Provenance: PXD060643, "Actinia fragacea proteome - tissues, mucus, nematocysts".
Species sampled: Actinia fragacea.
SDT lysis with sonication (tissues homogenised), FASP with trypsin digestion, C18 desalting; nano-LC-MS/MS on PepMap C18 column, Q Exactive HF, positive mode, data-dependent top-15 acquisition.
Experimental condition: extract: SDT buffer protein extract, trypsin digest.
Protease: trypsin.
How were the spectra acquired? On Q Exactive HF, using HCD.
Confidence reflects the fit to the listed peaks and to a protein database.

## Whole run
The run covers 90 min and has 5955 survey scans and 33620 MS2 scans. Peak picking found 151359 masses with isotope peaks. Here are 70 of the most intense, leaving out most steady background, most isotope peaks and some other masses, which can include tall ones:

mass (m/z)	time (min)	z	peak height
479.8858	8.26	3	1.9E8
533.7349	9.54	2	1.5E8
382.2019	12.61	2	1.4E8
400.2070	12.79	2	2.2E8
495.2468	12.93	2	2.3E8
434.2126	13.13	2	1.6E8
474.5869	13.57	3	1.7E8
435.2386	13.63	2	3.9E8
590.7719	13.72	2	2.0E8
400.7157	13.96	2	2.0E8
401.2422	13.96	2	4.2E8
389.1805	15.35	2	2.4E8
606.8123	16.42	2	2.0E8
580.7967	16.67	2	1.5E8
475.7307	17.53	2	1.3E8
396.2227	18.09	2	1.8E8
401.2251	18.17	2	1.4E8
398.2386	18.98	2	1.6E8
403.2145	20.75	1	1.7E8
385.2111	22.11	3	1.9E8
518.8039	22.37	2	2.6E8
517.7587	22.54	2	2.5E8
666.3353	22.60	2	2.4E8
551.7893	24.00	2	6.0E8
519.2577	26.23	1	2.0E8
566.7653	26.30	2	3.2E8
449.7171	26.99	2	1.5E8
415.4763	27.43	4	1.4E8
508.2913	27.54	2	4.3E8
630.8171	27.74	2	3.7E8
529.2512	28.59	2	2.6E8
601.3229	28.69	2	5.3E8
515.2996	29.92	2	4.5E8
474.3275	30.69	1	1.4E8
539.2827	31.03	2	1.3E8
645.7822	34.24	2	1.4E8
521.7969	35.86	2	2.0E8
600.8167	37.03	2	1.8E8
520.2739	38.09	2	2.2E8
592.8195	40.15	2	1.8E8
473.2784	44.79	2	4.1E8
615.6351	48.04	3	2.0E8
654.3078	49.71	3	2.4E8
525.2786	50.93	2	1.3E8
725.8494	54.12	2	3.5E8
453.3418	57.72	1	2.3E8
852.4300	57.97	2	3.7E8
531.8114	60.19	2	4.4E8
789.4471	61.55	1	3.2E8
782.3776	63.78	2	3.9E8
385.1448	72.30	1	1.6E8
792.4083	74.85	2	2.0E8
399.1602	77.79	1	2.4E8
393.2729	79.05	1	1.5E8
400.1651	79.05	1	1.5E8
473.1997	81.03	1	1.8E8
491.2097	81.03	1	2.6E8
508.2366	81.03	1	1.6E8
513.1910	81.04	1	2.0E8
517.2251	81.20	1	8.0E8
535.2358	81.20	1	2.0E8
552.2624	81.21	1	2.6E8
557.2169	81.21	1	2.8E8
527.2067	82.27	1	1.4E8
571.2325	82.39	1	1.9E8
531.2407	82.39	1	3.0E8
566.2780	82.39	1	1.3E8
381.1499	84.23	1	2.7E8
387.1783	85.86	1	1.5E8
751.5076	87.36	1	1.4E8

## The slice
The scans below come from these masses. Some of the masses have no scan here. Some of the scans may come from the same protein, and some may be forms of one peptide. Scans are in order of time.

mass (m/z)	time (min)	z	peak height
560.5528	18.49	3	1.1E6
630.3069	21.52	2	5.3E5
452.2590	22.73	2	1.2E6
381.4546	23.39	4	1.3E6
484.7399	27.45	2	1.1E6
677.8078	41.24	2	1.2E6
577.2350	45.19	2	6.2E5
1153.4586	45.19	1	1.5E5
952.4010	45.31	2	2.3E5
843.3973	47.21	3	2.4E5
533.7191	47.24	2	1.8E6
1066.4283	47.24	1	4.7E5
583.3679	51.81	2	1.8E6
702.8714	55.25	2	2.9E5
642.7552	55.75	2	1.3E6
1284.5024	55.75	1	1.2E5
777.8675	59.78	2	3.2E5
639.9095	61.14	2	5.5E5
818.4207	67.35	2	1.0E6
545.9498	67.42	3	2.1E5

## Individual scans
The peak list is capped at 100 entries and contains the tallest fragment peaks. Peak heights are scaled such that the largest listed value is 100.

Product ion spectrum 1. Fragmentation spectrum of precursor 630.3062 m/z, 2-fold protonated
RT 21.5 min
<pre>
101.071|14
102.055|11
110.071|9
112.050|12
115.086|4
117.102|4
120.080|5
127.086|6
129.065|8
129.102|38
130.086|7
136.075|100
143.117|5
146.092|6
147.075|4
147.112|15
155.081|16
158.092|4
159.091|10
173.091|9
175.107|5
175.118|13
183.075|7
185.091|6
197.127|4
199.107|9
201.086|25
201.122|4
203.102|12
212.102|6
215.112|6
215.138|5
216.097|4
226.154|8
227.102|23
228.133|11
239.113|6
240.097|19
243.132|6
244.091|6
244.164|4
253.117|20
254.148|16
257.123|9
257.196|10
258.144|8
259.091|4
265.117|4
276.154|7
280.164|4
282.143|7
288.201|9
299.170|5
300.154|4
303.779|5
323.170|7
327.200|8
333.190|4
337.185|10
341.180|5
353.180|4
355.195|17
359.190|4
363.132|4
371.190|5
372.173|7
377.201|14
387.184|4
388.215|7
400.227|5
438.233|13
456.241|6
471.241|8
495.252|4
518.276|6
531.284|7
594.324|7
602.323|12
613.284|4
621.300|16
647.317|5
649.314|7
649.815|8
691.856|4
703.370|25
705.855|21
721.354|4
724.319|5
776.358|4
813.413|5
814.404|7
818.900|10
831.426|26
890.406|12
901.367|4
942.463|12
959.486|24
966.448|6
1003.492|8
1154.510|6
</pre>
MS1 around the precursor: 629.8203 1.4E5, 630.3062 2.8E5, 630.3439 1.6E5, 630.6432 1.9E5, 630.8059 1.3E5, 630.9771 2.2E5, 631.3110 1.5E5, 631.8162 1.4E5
Identified fragments:
  101.07 a1
  102.06 immonium E
  129.10 y1-H2O
  130.09 y1-NH3
  147.11 y1
  239.11 b2-H2O
  240.10 b2-NH3
  257.12 b2
  258.14 y2-H2O
  276.15 y2
  353.18 b3-NH3
  387.18 y3-H2O
  518.28 y4
  613.28 b5
  621.30 precursor-H2O++
  647.32 y5
  724.32 b6-H2O
  776.36 y6
  890.41 y7
  966.45 b8-H2O
  1003.49 y8
Proposed sequence: QQINEELEEK - 99%
From: Tax1-binding protein 1 homolog B-like (LOC116302967, A0A6P8IPH2, Actinia tenebrosa)

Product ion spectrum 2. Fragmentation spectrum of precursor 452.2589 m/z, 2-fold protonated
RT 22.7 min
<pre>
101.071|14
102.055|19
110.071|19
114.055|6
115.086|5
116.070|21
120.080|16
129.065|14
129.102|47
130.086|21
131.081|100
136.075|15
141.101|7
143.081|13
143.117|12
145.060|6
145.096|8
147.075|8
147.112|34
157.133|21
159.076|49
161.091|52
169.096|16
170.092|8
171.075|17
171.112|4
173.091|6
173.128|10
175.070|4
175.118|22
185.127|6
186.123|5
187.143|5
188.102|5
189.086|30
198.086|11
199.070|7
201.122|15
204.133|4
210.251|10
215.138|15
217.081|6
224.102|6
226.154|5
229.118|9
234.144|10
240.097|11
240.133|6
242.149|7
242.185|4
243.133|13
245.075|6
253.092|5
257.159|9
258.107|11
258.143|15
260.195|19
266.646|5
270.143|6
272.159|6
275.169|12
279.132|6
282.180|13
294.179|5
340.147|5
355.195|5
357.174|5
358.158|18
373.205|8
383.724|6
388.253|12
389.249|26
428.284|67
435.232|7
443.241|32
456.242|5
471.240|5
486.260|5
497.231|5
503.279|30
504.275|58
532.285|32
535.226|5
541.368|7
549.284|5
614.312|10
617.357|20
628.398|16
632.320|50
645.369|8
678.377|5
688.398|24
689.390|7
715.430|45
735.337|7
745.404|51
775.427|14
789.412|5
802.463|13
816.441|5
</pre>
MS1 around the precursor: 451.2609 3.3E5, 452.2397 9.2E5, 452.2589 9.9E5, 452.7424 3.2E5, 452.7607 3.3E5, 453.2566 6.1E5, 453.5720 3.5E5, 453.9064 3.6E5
Identified fragments:
  129.10 y1-H2O
  130.09 y1-NH3
  147.11 y1
  161.09 a2
  171.08 b2-H2O
  189.09 b2
  242.19 y2-H2O
  258.11 b3-H2O
  260.20 y2
  282.18 LPA internal
  428.28 y4
  541.37 y5
  628.40 y6
  715.43 y7
  802.46 y8
Proposed sequence: TSSSLPAIK - 99%
From: Counting factor 60-like (LOC116299823, A0A6P8I8L1, Actinia tenebrosa)

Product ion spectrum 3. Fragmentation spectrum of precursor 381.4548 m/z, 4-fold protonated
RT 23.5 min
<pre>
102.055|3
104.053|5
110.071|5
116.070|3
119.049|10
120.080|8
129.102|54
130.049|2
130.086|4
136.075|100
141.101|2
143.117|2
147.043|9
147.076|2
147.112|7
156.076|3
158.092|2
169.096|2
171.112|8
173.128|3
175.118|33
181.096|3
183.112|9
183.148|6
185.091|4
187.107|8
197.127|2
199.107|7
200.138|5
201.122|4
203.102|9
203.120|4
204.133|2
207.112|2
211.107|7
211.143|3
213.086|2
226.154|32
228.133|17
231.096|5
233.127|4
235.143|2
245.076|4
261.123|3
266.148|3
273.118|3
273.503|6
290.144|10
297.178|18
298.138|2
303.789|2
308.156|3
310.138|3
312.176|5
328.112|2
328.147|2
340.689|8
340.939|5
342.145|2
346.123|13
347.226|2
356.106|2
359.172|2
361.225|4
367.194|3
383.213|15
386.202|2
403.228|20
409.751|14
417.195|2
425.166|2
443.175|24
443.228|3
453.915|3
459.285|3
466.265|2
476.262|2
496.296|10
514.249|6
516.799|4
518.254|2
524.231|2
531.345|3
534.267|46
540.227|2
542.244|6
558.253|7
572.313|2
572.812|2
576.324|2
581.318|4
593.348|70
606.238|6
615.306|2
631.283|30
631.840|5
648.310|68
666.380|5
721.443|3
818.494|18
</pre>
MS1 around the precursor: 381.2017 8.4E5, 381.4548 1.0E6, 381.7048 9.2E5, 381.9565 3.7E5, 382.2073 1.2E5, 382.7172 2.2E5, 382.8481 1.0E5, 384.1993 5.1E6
Identified fragments:
  102.06 immonium E
  110.07 immonium H
  136.08 immonium Y
  158.09 y1-NH3
  175.12 y1
  233.13 a2
  261.12 b2
  273.50 y7+++
  297.18 y5++
  310.14 PTE-H2O internal
  312.18 y2
  328.11 TED-H2O internal
  328.15 PTE internal
  340.69 y12++++
  340.94 y12++++ isotope
  346.12 TED internal
  361.23 y6++
  383.21 y3
  409.75 y7++
  443.18 PTED internal
  453.92 y12+++
  459.29 y8++
  496.30 y4
  516.80 y9++
  542.24 PTEDV internal
  572.31 y10-H2O++
  572.81 y10-H2O++ isotope
  576.32 y5-NH3
  581.32 y10++
  593.35 y5
  606.24 b5
  631.84 y11++
  721.44 y6
  818.49 y7
Proposed sequence: YPTEDVPKPLAHR - 99%
From: Large ribosomal subunit protein eL6 (LOC116291922, A0A6P8HF32, Actinia tenebrosa)

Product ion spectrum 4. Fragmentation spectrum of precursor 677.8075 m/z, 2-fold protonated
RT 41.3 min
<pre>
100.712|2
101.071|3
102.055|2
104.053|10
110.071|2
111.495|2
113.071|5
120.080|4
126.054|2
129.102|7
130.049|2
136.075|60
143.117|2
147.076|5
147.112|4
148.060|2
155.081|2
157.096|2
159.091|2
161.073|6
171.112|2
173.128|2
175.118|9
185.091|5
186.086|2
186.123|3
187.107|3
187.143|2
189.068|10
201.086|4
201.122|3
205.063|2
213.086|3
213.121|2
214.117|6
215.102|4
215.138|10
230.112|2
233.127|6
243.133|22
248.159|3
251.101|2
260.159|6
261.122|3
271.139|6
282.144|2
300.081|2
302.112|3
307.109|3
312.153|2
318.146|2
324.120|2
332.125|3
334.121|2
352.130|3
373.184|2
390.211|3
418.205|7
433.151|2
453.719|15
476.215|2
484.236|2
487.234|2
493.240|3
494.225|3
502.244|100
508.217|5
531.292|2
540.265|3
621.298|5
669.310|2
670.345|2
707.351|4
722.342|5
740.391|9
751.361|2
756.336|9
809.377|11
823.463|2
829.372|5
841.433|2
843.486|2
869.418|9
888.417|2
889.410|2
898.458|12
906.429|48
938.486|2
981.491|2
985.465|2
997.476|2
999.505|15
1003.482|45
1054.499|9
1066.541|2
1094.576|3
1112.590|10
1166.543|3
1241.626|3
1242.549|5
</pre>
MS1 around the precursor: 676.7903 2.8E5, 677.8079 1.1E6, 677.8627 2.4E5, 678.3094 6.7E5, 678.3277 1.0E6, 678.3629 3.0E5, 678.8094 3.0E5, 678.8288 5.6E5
Identified fragments:
  104.05 immonium M
  136.08 immonium Y
  157.10 PS-CO internal
  161.07 a2
  175.12 y1
  185.09 PS internal
  187.14 TI-CO internal
  189.07 b2
  215.14 TI internal
  233.13 YP-CO internal
  261.12 YP internal
  282.14 PPS internal
  334.12 b3-H2O
  352.13 b3
  453.72 y8++
  493.24 y9-H2O++
  502.24 y9++
  508.22 y4
  621.30 y5
  722.34 y6
  809.38 y7
  888.42 y8-H2O
  889.41 y8-NH3
  906.43 y8
  985.47 y9-H2O
  1003.48 y9
  1166.54 y10
Proposed sequence: GMYPPSTIMSDR - 99%
From: Counting factor 60-like (LOC116299823, A0A6P8I8L1, Actinia tenebrosa)

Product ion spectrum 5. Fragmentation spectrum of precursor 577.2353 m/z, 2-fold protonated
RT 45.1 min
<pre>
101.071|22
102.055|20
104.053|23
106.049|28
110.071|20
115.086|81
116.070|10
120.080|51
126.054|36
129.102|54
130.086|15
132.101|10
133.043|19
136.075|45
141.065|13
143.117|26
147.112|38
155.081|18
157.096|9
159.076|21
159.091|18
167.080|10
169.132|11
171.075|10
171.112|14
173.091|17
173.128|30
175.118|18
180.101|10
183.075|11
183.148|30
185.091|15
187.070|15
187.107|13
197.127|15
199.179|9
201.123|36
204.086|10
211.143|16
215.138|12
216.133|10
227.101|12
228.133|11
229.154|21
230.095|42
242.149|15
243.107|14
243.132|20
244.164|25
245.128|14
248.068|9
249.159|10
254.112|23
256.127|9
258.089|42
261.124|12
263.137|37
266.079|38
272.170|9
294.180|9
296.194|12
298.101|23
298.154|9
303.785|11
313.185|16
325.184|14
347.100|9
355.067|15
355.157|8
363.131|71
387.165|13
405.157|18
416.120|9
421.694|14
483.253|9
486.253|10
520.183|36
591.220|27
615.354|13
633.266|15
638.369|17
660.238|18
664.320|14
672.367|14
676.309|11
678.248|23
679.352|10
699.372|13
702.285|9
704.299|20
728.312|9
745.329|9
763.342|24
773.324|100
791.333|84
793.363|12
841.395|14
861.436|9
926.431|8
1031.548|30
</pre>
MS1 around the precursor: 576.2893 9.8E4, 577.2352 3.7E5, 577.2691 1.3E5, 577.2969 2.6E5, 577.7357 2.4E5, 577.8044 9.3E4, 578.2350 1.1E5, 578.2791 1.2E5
Identified fragments:
  106.05 y1
  120.08 immonium F
  133.04 immonium C(cam)
  183.15 a2
  211.14 b2
  248.07 y2-H2O
  256.13 ASP internal
  266.08 y2
  347.10 C[+57.0215]DA internal
  363.13 y3
  405.16 PFC[+57.0215] internal
  520.18 PFC[+57.0215]D internal
  591.22 PFC[+57.0215]DA internal
  633.27 b5
  676.31 a6
  678.25 PFC[+57.0215]DAS internal
  704.30 b6
  763.34 a7
  773.32 b7-H2O
  791.33 b7
Proposed sequence: LPFC[+57.0215]DASPC[+57.0215]S - 99%
From: Counting factor 60-like (LOC116299823, A0A6P8I8L1, Actinia tenebrosa)

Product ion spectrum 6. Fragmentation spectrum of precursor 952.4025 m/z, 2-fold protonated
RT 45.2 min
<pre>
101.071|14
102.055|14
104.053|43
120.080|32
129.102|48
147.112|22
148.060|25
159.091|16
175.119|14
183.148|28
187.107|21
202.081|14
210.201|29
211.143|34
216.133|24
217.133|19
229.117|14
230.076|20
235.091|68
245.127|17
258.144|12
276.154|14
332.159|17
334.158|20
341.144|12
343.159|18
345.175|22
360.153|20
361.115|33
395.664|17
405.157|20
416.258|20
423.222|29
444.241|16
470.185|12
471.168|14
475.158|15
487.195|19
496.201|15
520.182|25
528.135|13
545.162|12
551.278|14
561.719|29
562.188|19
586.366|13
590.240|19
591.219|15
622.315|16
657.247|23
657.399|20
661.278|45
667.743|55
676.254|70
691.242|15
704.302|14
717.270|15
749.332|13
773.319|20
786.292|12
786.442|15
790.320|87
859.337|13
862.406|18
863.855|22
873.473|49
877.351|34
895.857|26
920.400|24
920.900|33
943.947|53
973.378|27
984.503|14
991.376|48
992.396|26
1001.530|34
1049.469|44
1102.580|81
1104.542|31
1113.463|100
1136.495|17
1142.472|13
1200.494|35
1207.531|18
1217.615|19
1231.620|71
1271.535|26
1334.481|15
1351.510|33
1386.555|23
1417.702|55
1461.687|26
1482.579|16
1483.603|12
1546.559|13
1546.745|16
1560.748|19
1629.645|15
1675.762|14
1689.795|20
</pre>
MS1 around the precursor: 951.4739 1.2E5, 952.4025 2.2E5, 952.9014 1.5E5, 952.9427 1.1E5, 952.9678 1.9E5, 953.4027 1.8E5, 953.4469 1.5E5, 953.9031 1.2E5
Compared with scan 5, the neutral mass is about 750.33 Da heavier. The peaks in common include scan 5's b2 and b6. Shifted by that mass: scan 5's y3 to 1113.46 (y9 here).
Identified fragments:
  101.07 immonium Q
  102.06 immonium E
  104.05 immonium M
  120.08 immonium F
  129.10 y1-H2O
  147.11 y1
  183.15 a2
  211.14 b2
  258.14 y2-H2O
  276.15 y2
  423.22 y3
  551.28 y4
  622.32 y5
  704.30 b6
  773.32 b7-H2O
  863.86 y15-CH4SO++
  895.86 y15++
  920.40 precursor-CH4SO++
  920.90 precursor-CH4SO++ isotope
  1049.47 y9-CH4SO
  1113.46 y9
  1136.50 y10-CH4SO
  1200.49 y10
  1207.53 y11-CH4SO
  1271.54 y11
  1386.56 y12
Proposed sequence: LPFC[+57.0215]DASPC[+57.0215]SM[+15.9949]AQFEK - 99%
From: Counting factor 60-like (LOC116299823, A0A6P8I8L1, Actinia tenebrosa)
Likely interfering peptide: QTEEWETQSEAGIAAVR/2 at m/z 952.94, with y1 175.12, y4 416.26, y6 586.37, y7 657.40, y8 786.44, y9 873.47, y10 1001.53, y11 1102.58, y12 1231.62, y13 1417.70, y14 1546.75

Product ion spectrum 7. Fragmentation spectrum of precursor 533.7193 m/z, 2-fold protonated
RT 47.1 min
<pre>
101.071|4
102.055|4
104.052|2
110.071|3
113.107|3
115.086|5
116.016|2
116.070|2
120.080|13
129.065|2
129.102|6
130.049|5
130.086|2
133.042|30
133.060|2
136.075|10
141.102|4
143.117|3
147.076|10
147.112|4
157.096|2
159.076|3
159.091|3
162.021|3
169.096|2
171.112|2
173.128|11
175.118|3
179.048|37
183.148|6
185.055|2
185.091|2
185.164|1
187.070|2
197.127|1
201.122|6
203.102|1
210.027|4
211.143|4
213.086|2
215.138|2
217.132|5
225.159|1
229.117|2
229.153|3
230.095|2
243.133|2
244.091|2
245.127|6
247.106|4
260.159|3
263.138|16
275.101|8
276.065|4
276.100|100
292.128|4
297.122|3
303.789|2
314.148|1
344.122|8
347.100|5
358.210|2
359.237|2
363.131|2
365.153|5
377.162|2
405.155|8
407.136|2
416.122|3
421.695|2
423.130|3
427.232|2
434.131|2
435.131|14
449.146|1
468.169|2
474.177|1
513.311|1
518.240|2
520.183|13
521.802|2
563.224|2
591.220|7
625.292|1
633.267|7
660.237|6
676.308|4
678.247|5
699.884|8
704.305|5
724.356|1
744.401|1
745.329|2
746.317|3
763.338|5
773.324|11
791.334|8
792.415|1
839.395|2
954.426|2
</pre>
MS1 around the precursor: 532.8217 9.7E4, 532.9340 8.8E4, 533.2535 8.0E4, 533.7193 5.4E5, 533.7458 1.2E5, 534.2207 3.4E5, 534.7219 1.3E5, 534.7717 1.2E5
Relative to scan 5, this peptide measures about 87.03 Da lighter. The peaks in common include scan 5's b2, b5, b6 and b7. Shifted by that mass: that scan's y2 to 179.05 (y1 here), y3 to 276.10 (y2 here).
Identified fragments:
  120.08 immonium F
  133.04 immonium C(cam)
  179.05 y1
  183.15 a2
  211.14 b2
  276.10 y2
  347.10 C[+57.0215]DA internal
  358.21 b3
  363.13 y3
  405.16 PFC[+57.0215] internal
  423.13 FC[+57.0215]D internal
  434.13 C[+57.0215]DAS internal
  518.24 b4
  520.18 PFC[+57.0215]D internal
  591.22 PFC[+57.0215]DA internal
  633.27 b5
  676.31 a6
  678.25 PFC[+57.0215]DAS internal
  704.31 b6
  763.34 a7
  773.32 b7-H2O
  791.33 b7
Proposed sequence: LPFC[+57.0215]DASPC[+57.0215] - 99%
From: Counting factor 60-like (LOC116299823, A0A6P8I8L1, Actinia tenebrosa)

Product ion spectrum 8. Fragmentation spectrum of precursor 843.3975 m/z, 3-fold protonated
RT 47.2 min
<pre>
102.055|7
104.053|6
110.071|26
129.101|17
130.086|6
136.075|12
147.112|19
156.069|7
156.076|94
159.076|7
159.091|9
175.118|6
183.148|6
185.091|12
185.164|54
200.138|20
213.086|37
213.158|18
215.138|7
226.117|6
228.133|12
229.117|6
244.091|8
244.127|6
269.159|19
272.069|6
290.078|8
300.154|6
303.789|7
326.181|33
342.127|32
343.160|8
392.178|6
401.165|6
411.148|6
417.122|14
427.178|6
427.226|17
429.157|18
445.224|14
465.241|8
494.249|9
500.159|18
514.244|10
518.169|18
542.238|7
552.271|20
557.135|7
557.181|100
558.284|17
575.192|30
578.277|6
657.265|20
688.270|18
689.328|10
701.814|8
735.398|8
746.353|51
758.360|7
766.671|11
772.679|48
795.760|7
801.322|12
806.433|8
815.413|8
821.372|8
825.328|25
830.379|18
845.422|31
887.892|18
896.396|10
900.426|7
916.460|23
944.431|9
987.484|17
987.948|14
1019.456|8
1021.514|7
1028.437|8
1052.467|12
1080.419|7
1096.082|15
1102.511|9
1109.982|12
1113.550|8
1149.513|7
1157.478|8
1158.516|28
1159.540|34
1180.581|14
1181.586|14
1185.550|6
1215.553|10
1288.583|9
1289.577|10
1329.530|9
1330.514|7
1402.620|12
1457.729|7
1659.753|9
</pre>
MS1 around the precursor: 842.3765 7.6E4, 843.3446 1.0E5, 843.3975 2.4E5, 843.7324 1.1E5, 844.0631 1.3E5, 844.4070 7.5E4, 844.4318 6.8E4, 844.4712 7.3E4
Identified fragments:
  102.06 immonium E
  110.07 immonium H
  129.10 y1-H2O
  130.09 y1-NH3
  147.11 y1
  185.16 a2
  213.16 b2
  228.13 AVG internal
  244.09 GDA internal
  244.13 y2-NH3
  342.13 PDE internal
  429.16 PDES internal
  465.24 y4
  494.25 y10++
  542.24 PDESL internal
  552.27 y5
  657.27 PDESLD internal
  689.33 y6
  701.81 y14++
  746.35 y7
  758.36 y15++
  772.68 y23+++
  821.37 y17-H2O++
  830.38 y17++
  845.42 y8
  887.89 y18++
  916.46 y9
  944.43 y19++
  987.48 y10
  987.95 y20++
  1052.47 y21++
  1102.51 y11
  1109.98 y22++
  1149.51 y23-H2O++
  1158.52 y23++
  1159.54 y12
  1288.58 y13
  1289.58 y13 isotope
  1402.62 y14
  1659.75 y17
Proposed sequence: VIPDESLDGSLNEGDAAVGHSGFNK - 99%
From: Sorting nexin-30-like (LOC116300180, A0A6P8IBU1, Actinia tenebrosa)

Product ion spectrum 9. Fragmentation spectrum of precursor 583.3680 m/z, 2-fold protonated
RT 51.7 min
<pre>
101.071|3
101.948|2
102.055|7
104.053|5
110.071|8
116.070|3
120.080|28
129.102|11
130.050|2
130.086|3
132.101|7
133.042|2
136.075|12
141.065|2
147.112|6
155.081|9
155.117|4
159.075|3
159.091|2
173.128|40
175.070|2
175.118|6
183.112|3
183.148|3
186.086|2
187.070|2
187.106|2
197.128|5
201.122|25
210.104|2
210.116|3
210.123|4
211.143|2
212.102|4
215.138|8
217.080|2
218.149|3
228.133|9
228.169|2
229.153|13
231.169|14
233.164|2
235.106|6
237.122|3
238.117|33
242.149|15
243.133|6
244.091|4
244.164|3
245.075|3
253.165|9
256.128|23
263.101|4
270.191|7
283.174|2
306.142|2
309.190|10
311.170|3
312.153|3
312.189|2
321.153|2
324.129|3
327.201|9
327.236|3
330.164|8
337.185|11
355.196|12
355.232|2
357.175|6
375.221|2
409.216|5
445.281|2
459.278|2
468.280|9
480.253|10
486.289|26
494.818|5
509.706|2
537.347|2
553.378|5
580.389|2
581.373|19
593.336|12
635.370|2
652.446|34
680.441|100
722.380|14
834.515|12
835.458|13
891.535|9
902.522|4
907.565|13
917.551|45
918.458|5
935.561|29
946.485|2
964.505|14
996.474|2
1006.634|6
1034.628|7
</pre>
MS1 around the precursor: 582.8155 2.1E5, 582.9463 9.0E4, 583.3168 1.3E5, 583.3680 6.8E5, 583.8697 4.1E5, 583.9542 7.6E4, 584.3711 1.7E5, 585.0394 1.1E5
Identified fragments:
  132.10 y1
  231.17 y2
  238.12 PGT-H2O internal
  253.17 b2-NH3
  256.13 PGT internal
  270.19 b2
  312.19 PTI internal
  355.20 VPGT internal
  459.28 b9-H2O++
  468.28 b9++
  486.29 y5
  553.38 a5
  581.37 b5
  652.45 a6
  680.44 b6
  834.52 b8
  907.57 a9
  917.55 b9-H2O
  935.56 b9
  1006.63 a10
  1034.63 b10
Proposed sequence: LRPTIVPGTVL - 99%
From: Large ribosomal subunit protein eL6 (LOC116291922, A0A6P8HF32, Actinia tenebrosa)

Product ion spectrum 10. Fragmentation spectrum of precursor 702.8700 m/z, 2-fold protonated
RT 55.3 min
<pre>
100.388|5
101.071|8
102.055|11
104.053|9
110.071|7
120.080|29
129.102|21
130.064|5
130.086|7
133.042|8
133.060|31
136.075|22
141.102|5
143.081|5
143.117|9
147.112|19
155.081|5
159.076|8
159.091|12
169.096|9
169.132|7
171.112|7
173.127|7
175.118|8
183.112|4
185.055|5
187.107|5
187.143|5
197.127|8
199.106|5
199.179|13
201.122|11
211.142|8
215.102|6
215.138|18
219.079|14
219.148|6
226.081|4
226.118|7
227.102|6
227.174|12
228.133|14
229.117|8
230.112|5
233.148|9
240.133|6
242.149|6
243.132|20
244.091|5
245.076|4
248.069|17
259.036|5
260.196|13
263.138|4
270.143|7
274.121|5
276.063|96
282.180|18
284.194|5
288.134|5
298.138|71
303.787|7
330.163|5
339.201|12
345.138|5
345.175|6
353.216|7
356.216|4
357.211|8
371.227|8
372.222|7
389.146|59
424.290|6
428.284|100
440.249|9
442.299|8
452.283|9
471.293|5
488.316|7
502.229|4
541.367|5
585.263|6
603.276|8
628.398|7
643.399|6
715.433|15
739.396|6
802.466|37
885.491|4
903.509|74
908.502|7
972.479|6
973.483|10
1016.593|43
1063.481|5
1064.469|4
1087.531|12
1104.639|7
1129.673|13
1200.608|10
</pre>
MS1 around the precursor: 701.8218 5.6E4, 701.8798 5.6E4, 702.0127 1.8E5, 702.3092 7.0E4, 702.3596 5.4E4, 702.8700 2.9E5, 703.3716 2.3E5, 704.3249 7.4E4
Compared with scan 2, this peptide measures about 501.22 Da heavier. The peaks in common include that scan's y1, y2, y4, y5, y6, y7 and y8.
Identified fragments:
  129.10 y1-H2O
  130.09 y1-NH3
  133.04 immonium C(cam)
  141.10 PA-CO internal
  147.11 y1
  169.10 PA internal
  173.13 SL-CO internal
  183.11 SL-H2O internal
  187.14 LT-CO internal
  197.13 LT-H2O internal
  199.18 LL-CO internal
  201.12 SL internal
  211.14 LP internal
  215.14 LT internal
  227.17 LL internal
  248.07 a2
  260.20 y2
  274.12 C[+57.0215]L internal
  276.06 b2
  282.18 LPA internal
  389.15 b3
  428.28 y4
  502.23 b4
  541.37 y5
  585.26 b5-H2O
  603.28 b5
  628.40 y6
  715.43 y7
  802.47 y8
  885.49 y9-H2O
  903.51 y9
  1016.59 y10
  1129.67 y11
Proposed sequence: DC[+57.0215]LLTSSSLPAIK - 99%
From: Counting factor 60-like (LOC116299823, A0A6P8I8L1, Actinia tenebrosa)

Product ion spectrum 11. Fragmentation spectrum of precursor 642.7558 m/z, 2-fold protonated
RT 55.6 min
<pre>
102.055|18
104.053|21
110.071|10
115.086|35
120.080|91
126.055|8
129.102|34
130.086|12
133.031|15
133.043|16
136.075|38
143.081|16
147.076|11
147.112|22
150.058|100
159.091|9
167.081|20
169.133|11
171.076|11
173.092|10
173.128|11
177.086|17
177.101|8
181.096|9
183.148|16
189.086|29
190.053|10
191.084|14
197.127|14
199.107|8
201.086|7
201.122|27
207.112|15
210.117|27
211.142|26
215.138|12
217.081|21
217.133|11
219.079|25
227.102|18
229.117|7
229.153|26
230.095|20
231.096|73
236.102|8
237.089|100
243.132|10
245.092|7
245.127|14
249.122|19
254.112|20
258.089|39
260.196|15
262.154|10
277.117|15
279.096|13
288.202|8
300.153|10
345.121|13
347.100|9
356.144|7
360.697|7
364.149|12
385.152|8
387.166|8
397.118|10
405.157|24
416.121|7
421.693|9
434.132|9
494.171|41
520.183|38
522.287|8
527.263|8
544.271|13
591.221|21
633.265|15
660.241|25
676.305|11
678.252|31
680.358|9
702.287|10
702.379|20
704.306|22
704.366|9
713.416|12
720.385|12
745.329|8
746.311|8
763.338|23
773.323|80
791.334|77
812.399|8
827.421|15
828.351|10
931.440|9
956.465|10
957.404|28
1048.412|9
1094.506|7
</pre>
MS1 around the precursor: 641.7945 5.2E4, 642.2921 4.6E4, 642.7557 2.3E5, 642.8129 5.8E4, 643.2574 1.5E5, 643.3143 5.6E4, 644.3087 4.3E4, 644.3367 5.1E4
Against scan 5, this peptide measures about 131.04 Da heavier. Shared peaks include that scan's b2, b5, b6 and b7. Moved by the same mass: scan 5's y1 to 237.09 (y2 here), y2 to 397.12 (y3 here), y3 to 494.17 (y4 here).
Identified fragments:
  104.05 immonium M
  120.08 immonium F
  133.04 immonium C(cam)
  150.06 y1
  183.15 a2
  211.14 b2
  219.08 y2-H2O
  237.09 y2
  345.12 SPC[+57.0215] internal
  347.10 C[+57.0215]DA internal
  397.12 y3
  405.16 PFC[+57.0215] internal
  434.13 C[+57.0215]DAS internal
  494.17 y4
  520.18 PFC[+57.0215]D internal
  591.22 PFC[+57.0215]DA internal
  633.27 b5
  676.31 a6
  678.25 PFC[+57.0215]DAS internal
  704.31 b6
  763.34 a7
  773.32 b7-H2O
  791.33 b7
  1048.41 b9
Proposed sequence: LPFC[+57.0215]DASPC[+57.0215]SM - 99%
From: Counting factor 60-like (LOC116299823, A0A6P8I8L1, Actinia tenebrosa)

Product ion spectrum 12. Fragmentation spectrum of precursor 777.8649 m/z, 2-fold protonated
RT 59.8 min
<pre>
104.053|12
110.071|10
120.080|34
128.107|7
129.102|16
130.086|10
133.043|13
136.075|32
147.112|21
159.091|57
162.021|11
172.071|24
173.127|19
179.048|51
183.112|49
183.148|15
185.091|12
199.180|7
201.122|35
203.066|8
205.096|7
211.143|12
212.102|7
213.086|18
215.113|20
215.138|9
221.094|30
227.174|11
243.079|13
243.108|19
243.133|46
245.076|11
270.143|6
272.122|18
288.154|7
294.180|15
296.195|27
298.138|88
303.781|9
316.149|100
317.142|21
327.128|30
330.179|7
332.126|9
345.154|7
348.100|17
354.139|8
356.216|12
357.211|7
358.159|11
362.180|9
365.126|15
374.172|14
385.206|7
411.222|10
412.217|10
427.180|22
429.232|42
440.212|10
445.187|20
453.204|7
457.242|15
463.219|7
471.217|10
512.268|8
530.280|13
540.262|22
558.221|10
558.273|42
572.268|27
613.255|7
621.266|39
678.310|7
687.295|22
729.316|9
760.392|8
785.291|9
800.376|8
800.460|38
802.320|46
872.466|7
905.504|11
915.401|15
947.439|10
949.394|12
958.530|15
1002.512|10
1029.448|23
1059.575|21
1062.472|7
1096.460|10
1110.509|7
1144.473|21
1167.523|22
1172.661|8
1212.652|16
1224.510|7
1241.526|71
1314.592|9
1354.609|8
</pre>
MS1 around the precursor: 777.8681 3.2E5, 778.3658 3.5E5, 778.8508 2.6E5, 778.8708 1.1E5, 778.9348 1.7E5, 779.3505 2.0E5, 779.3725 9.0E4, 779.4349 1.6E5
Identified fragments:
  120.08 immonium F
  129.10 y1-H2O
  130.09 y1-NH3
  136.08 immonium Y
  147.11 y1
  173.13 a2
  183.11 b2-H2O
  201.12 b2
  294.18 y2
  296.20 b3-H2O
  327.13 PDN internal
  440.21 y3-NH3
  457.24 y3
  572.27 y4
  621.27 y10++
  687.30 y5
  785.29 y6-NH3
  802.32 y6
  915.40 y7
  1029.45 y8
  1144.47 y9
  1224.51 y10-NH3
  1241.53 y10
  1354.61 y11
Proposed sequence: VTLPDNLN[+0.9840]DDYFK - 99%
From: Large ribosomal subunit protein eL6 (LOC116291922, A0A6P8HF32, Actinia tenebrosa)

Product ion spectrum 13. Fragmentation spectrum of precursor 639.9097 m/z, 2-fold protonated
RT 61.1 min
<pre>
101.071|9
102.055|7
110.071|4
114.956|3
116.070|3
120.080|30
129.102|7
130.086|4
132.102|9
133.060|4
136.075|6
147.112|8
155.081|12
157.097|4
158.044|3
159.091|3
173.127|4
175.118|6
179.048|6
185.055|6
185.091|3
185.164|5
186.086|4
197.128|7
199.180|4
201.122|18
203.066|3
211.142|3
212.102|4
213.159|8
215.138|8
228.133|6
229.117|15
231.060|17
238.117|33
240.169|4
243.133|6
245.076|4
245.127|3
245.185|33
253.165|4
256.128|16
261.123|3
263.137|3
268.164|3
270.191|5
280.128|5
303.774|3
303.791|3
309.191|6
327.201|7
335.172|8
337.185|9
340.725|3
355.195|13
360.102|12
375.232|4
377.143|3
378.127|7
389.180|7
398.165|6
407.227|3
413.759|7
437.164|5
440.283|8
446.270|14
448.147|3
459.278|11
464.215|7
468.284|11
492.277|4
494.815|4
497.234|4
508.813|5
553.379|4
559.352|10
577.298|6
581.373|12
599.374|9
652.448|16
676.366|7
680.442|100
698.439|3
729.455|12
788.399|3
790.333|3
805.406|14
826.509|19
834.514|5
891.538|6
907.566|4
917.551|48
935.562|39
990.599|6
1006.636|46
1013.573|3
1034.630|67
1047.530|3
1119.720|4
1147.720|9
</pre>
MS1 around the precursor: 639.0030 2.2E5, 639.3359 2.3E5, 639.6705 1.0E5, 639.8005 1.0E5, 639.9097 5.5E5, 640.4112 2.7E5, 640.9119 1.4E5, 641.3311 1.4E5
Relative to scan 9, the neutral mass is about 113.08 Da heavier. The peaks in common include scan 9's b2, b5, b6, b8, b9, b10 and y1. Moved by the same mass: scan 9's y5 to 599.37 (y6 here).
Identified fragments:
  132.10 y1
  238.12 PGT-H2O internal
  245.19 y2
  253.17 b2-NH3
  256.13 PGT internal
  270.19 b2
  340.73 b6++
  355.20 VPGT internal
  459.28 b9-H2O++
  508.81 b10-H2O++
  553.38 a5
  581.37 b5
  599.37 y6
  652.45 a6
  680.44 b6
  698.44 y7
  834.51 b8
  907.57 a9
  917.55 b9-H2O
  935.56 b9
  1006.64 a10
  1034.63 b10
  1119.72 a11
  1147.72 b11
Proposed sequence: LRPTIVPGTVLI - 99%
From: Large ribosomal subunit protein eL6 (LOC116291922, A0A6P8HF32, Actinia tenebrosa)

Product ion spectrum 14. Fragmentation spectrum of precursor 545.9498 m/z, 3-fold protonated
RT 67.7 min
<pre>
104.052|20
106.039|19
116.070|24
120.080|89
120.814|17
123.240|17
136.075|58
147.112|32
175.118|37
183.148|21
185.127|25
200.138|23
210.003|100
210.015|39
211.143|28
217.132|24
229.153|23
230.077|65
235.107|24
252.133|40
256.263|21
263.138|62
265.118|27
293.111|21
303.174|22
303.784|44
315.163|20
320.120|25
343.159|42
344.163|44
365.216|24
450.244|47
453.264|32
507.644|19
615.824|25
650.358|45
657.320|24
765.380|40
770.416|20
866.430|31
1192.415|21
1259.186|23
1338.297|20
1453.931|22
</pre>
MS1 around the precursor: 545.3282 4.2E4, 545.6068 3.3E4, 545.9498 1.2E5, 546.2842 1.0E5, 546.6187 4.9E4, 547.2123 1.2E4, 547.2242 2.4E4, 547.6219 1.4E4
Identified fragments:
  120.08 immonium F
  136.08 immonium Y
  175.12 y1
  252.13 PPG internal
  265.12 a2
  293.11 b2
  303.17 y2
  365.22 IPPG internal
  450.24 y3
  615.82 y11++
  650.36 y5
  657.32 b6
  765.38 y6
  866.43 y7
Proposed sequence: YEIPPGITDSLFQR - 99%
From: Counting factor 60-like (LOC116299823, A0A6P8I8L1, Actinia tenebrosa)

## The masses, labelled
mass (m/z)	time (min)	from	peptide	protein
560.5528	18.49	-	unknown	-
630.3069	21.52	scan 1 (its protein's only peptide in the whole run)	QQINEELEEK	Tax1-binding protein 1 homolog B-like (A0A6P8IPH2) (rests on one peptide)
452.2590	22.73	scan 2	TSSSLPAIK	Counting factor 60-like (A0A6P8I8L1)
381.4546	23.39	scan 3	YPTEDVPKPLAHR	Large ribosomal subunit protein eL6 (A0A6P8HF32)
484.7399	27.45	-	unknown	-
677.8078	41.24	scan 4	GMYPPSTIMSDR	Counting factor 60-like (A0A6P8I8L1)
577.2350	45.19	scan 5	LPFC[+57.0215]DASPC[+57.0215]S	Counting factor 60-like (A0A6P8I8L1)
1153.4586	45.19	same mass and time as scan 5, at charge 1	LPFC[+57.0215]DASPC[+57.0215]S	Counting factor 60-like (A0A6P8I8L1)
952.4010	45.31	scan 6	LPFC[+57.0215]DASPC[+57.0215]SM[+15.9949]AQFEK	Counting factor 60-like (A0A6P8I8L1)
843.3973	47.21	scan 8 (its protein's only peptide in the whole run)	VIPDESLDGSLNEGDAAVGHSGFNK	Sorting nexin-30-like (A0A6P8IBU1) (rests on one peptide)
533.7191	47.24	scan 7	LPFC[+57.0215]DASPC[+57.0215]	Counting factor 60-like (A0A6P8I8L1)
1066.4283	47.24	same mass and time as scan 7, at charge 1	LPFC[+57.0215]DASPC[+57.0215]	Counting factor 60-like (A0A6P8I8L1)
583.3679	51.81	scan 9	LRPTIVPGTVL	Large ribosomal subunit protein eL6 (A0A6P8HF32)
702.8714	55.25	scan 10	DC[+57.0215]LLTSSSLPAIK	Counting factor 60-like (A0A6P8I8L1)
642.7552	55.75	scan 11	LPFC[+57.0215]DASPC[+57.0215]SM	Counting factor 60-like (A0A6P8I8L1)
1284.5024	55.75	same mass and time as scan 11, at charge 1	LPFC[+57.0215]DASPC[+57.0215]SM	Counting factor 60-like (A0A6P8I8L1)
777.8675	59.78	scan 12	VTLPDNLN[+0.9840]DDYFK	Large ribosomal subunit protein eL6 (A0A6P8HF32)
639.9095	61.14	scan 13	LRPTIVPGTVLI	Large ribosomal subunit protein eL6 (A0A6P8HF32)
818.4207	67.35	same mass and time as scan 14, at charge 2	YEIPPGITDSLFQR	Counting factor 60-like (A0A6P8I8L1)
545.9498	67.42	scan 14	YEIPPGITDSLFQR	Counting factor 60-like (A0A6P8I8L1)

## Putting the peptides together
- Scans 2, 4, 5, 6, 7, 10, 11 and 14: 8 peptides of Counting factor 60-like (LOC116299823, A0A6P8I8L1, Actinia tenebrosa). These scans cover residues 77-89, 175-186, 270-283 and 396-411 of its 448 residues.
- Scans 3, 9, 12 and 13: 4 peptides of Large ribosomal subunit protein eL6 (LOC116291922, A0A6P8HF32, Actinia tenebrosa). These scans cover residues 73-85, 93-104 and 159-171 of its 239 residues.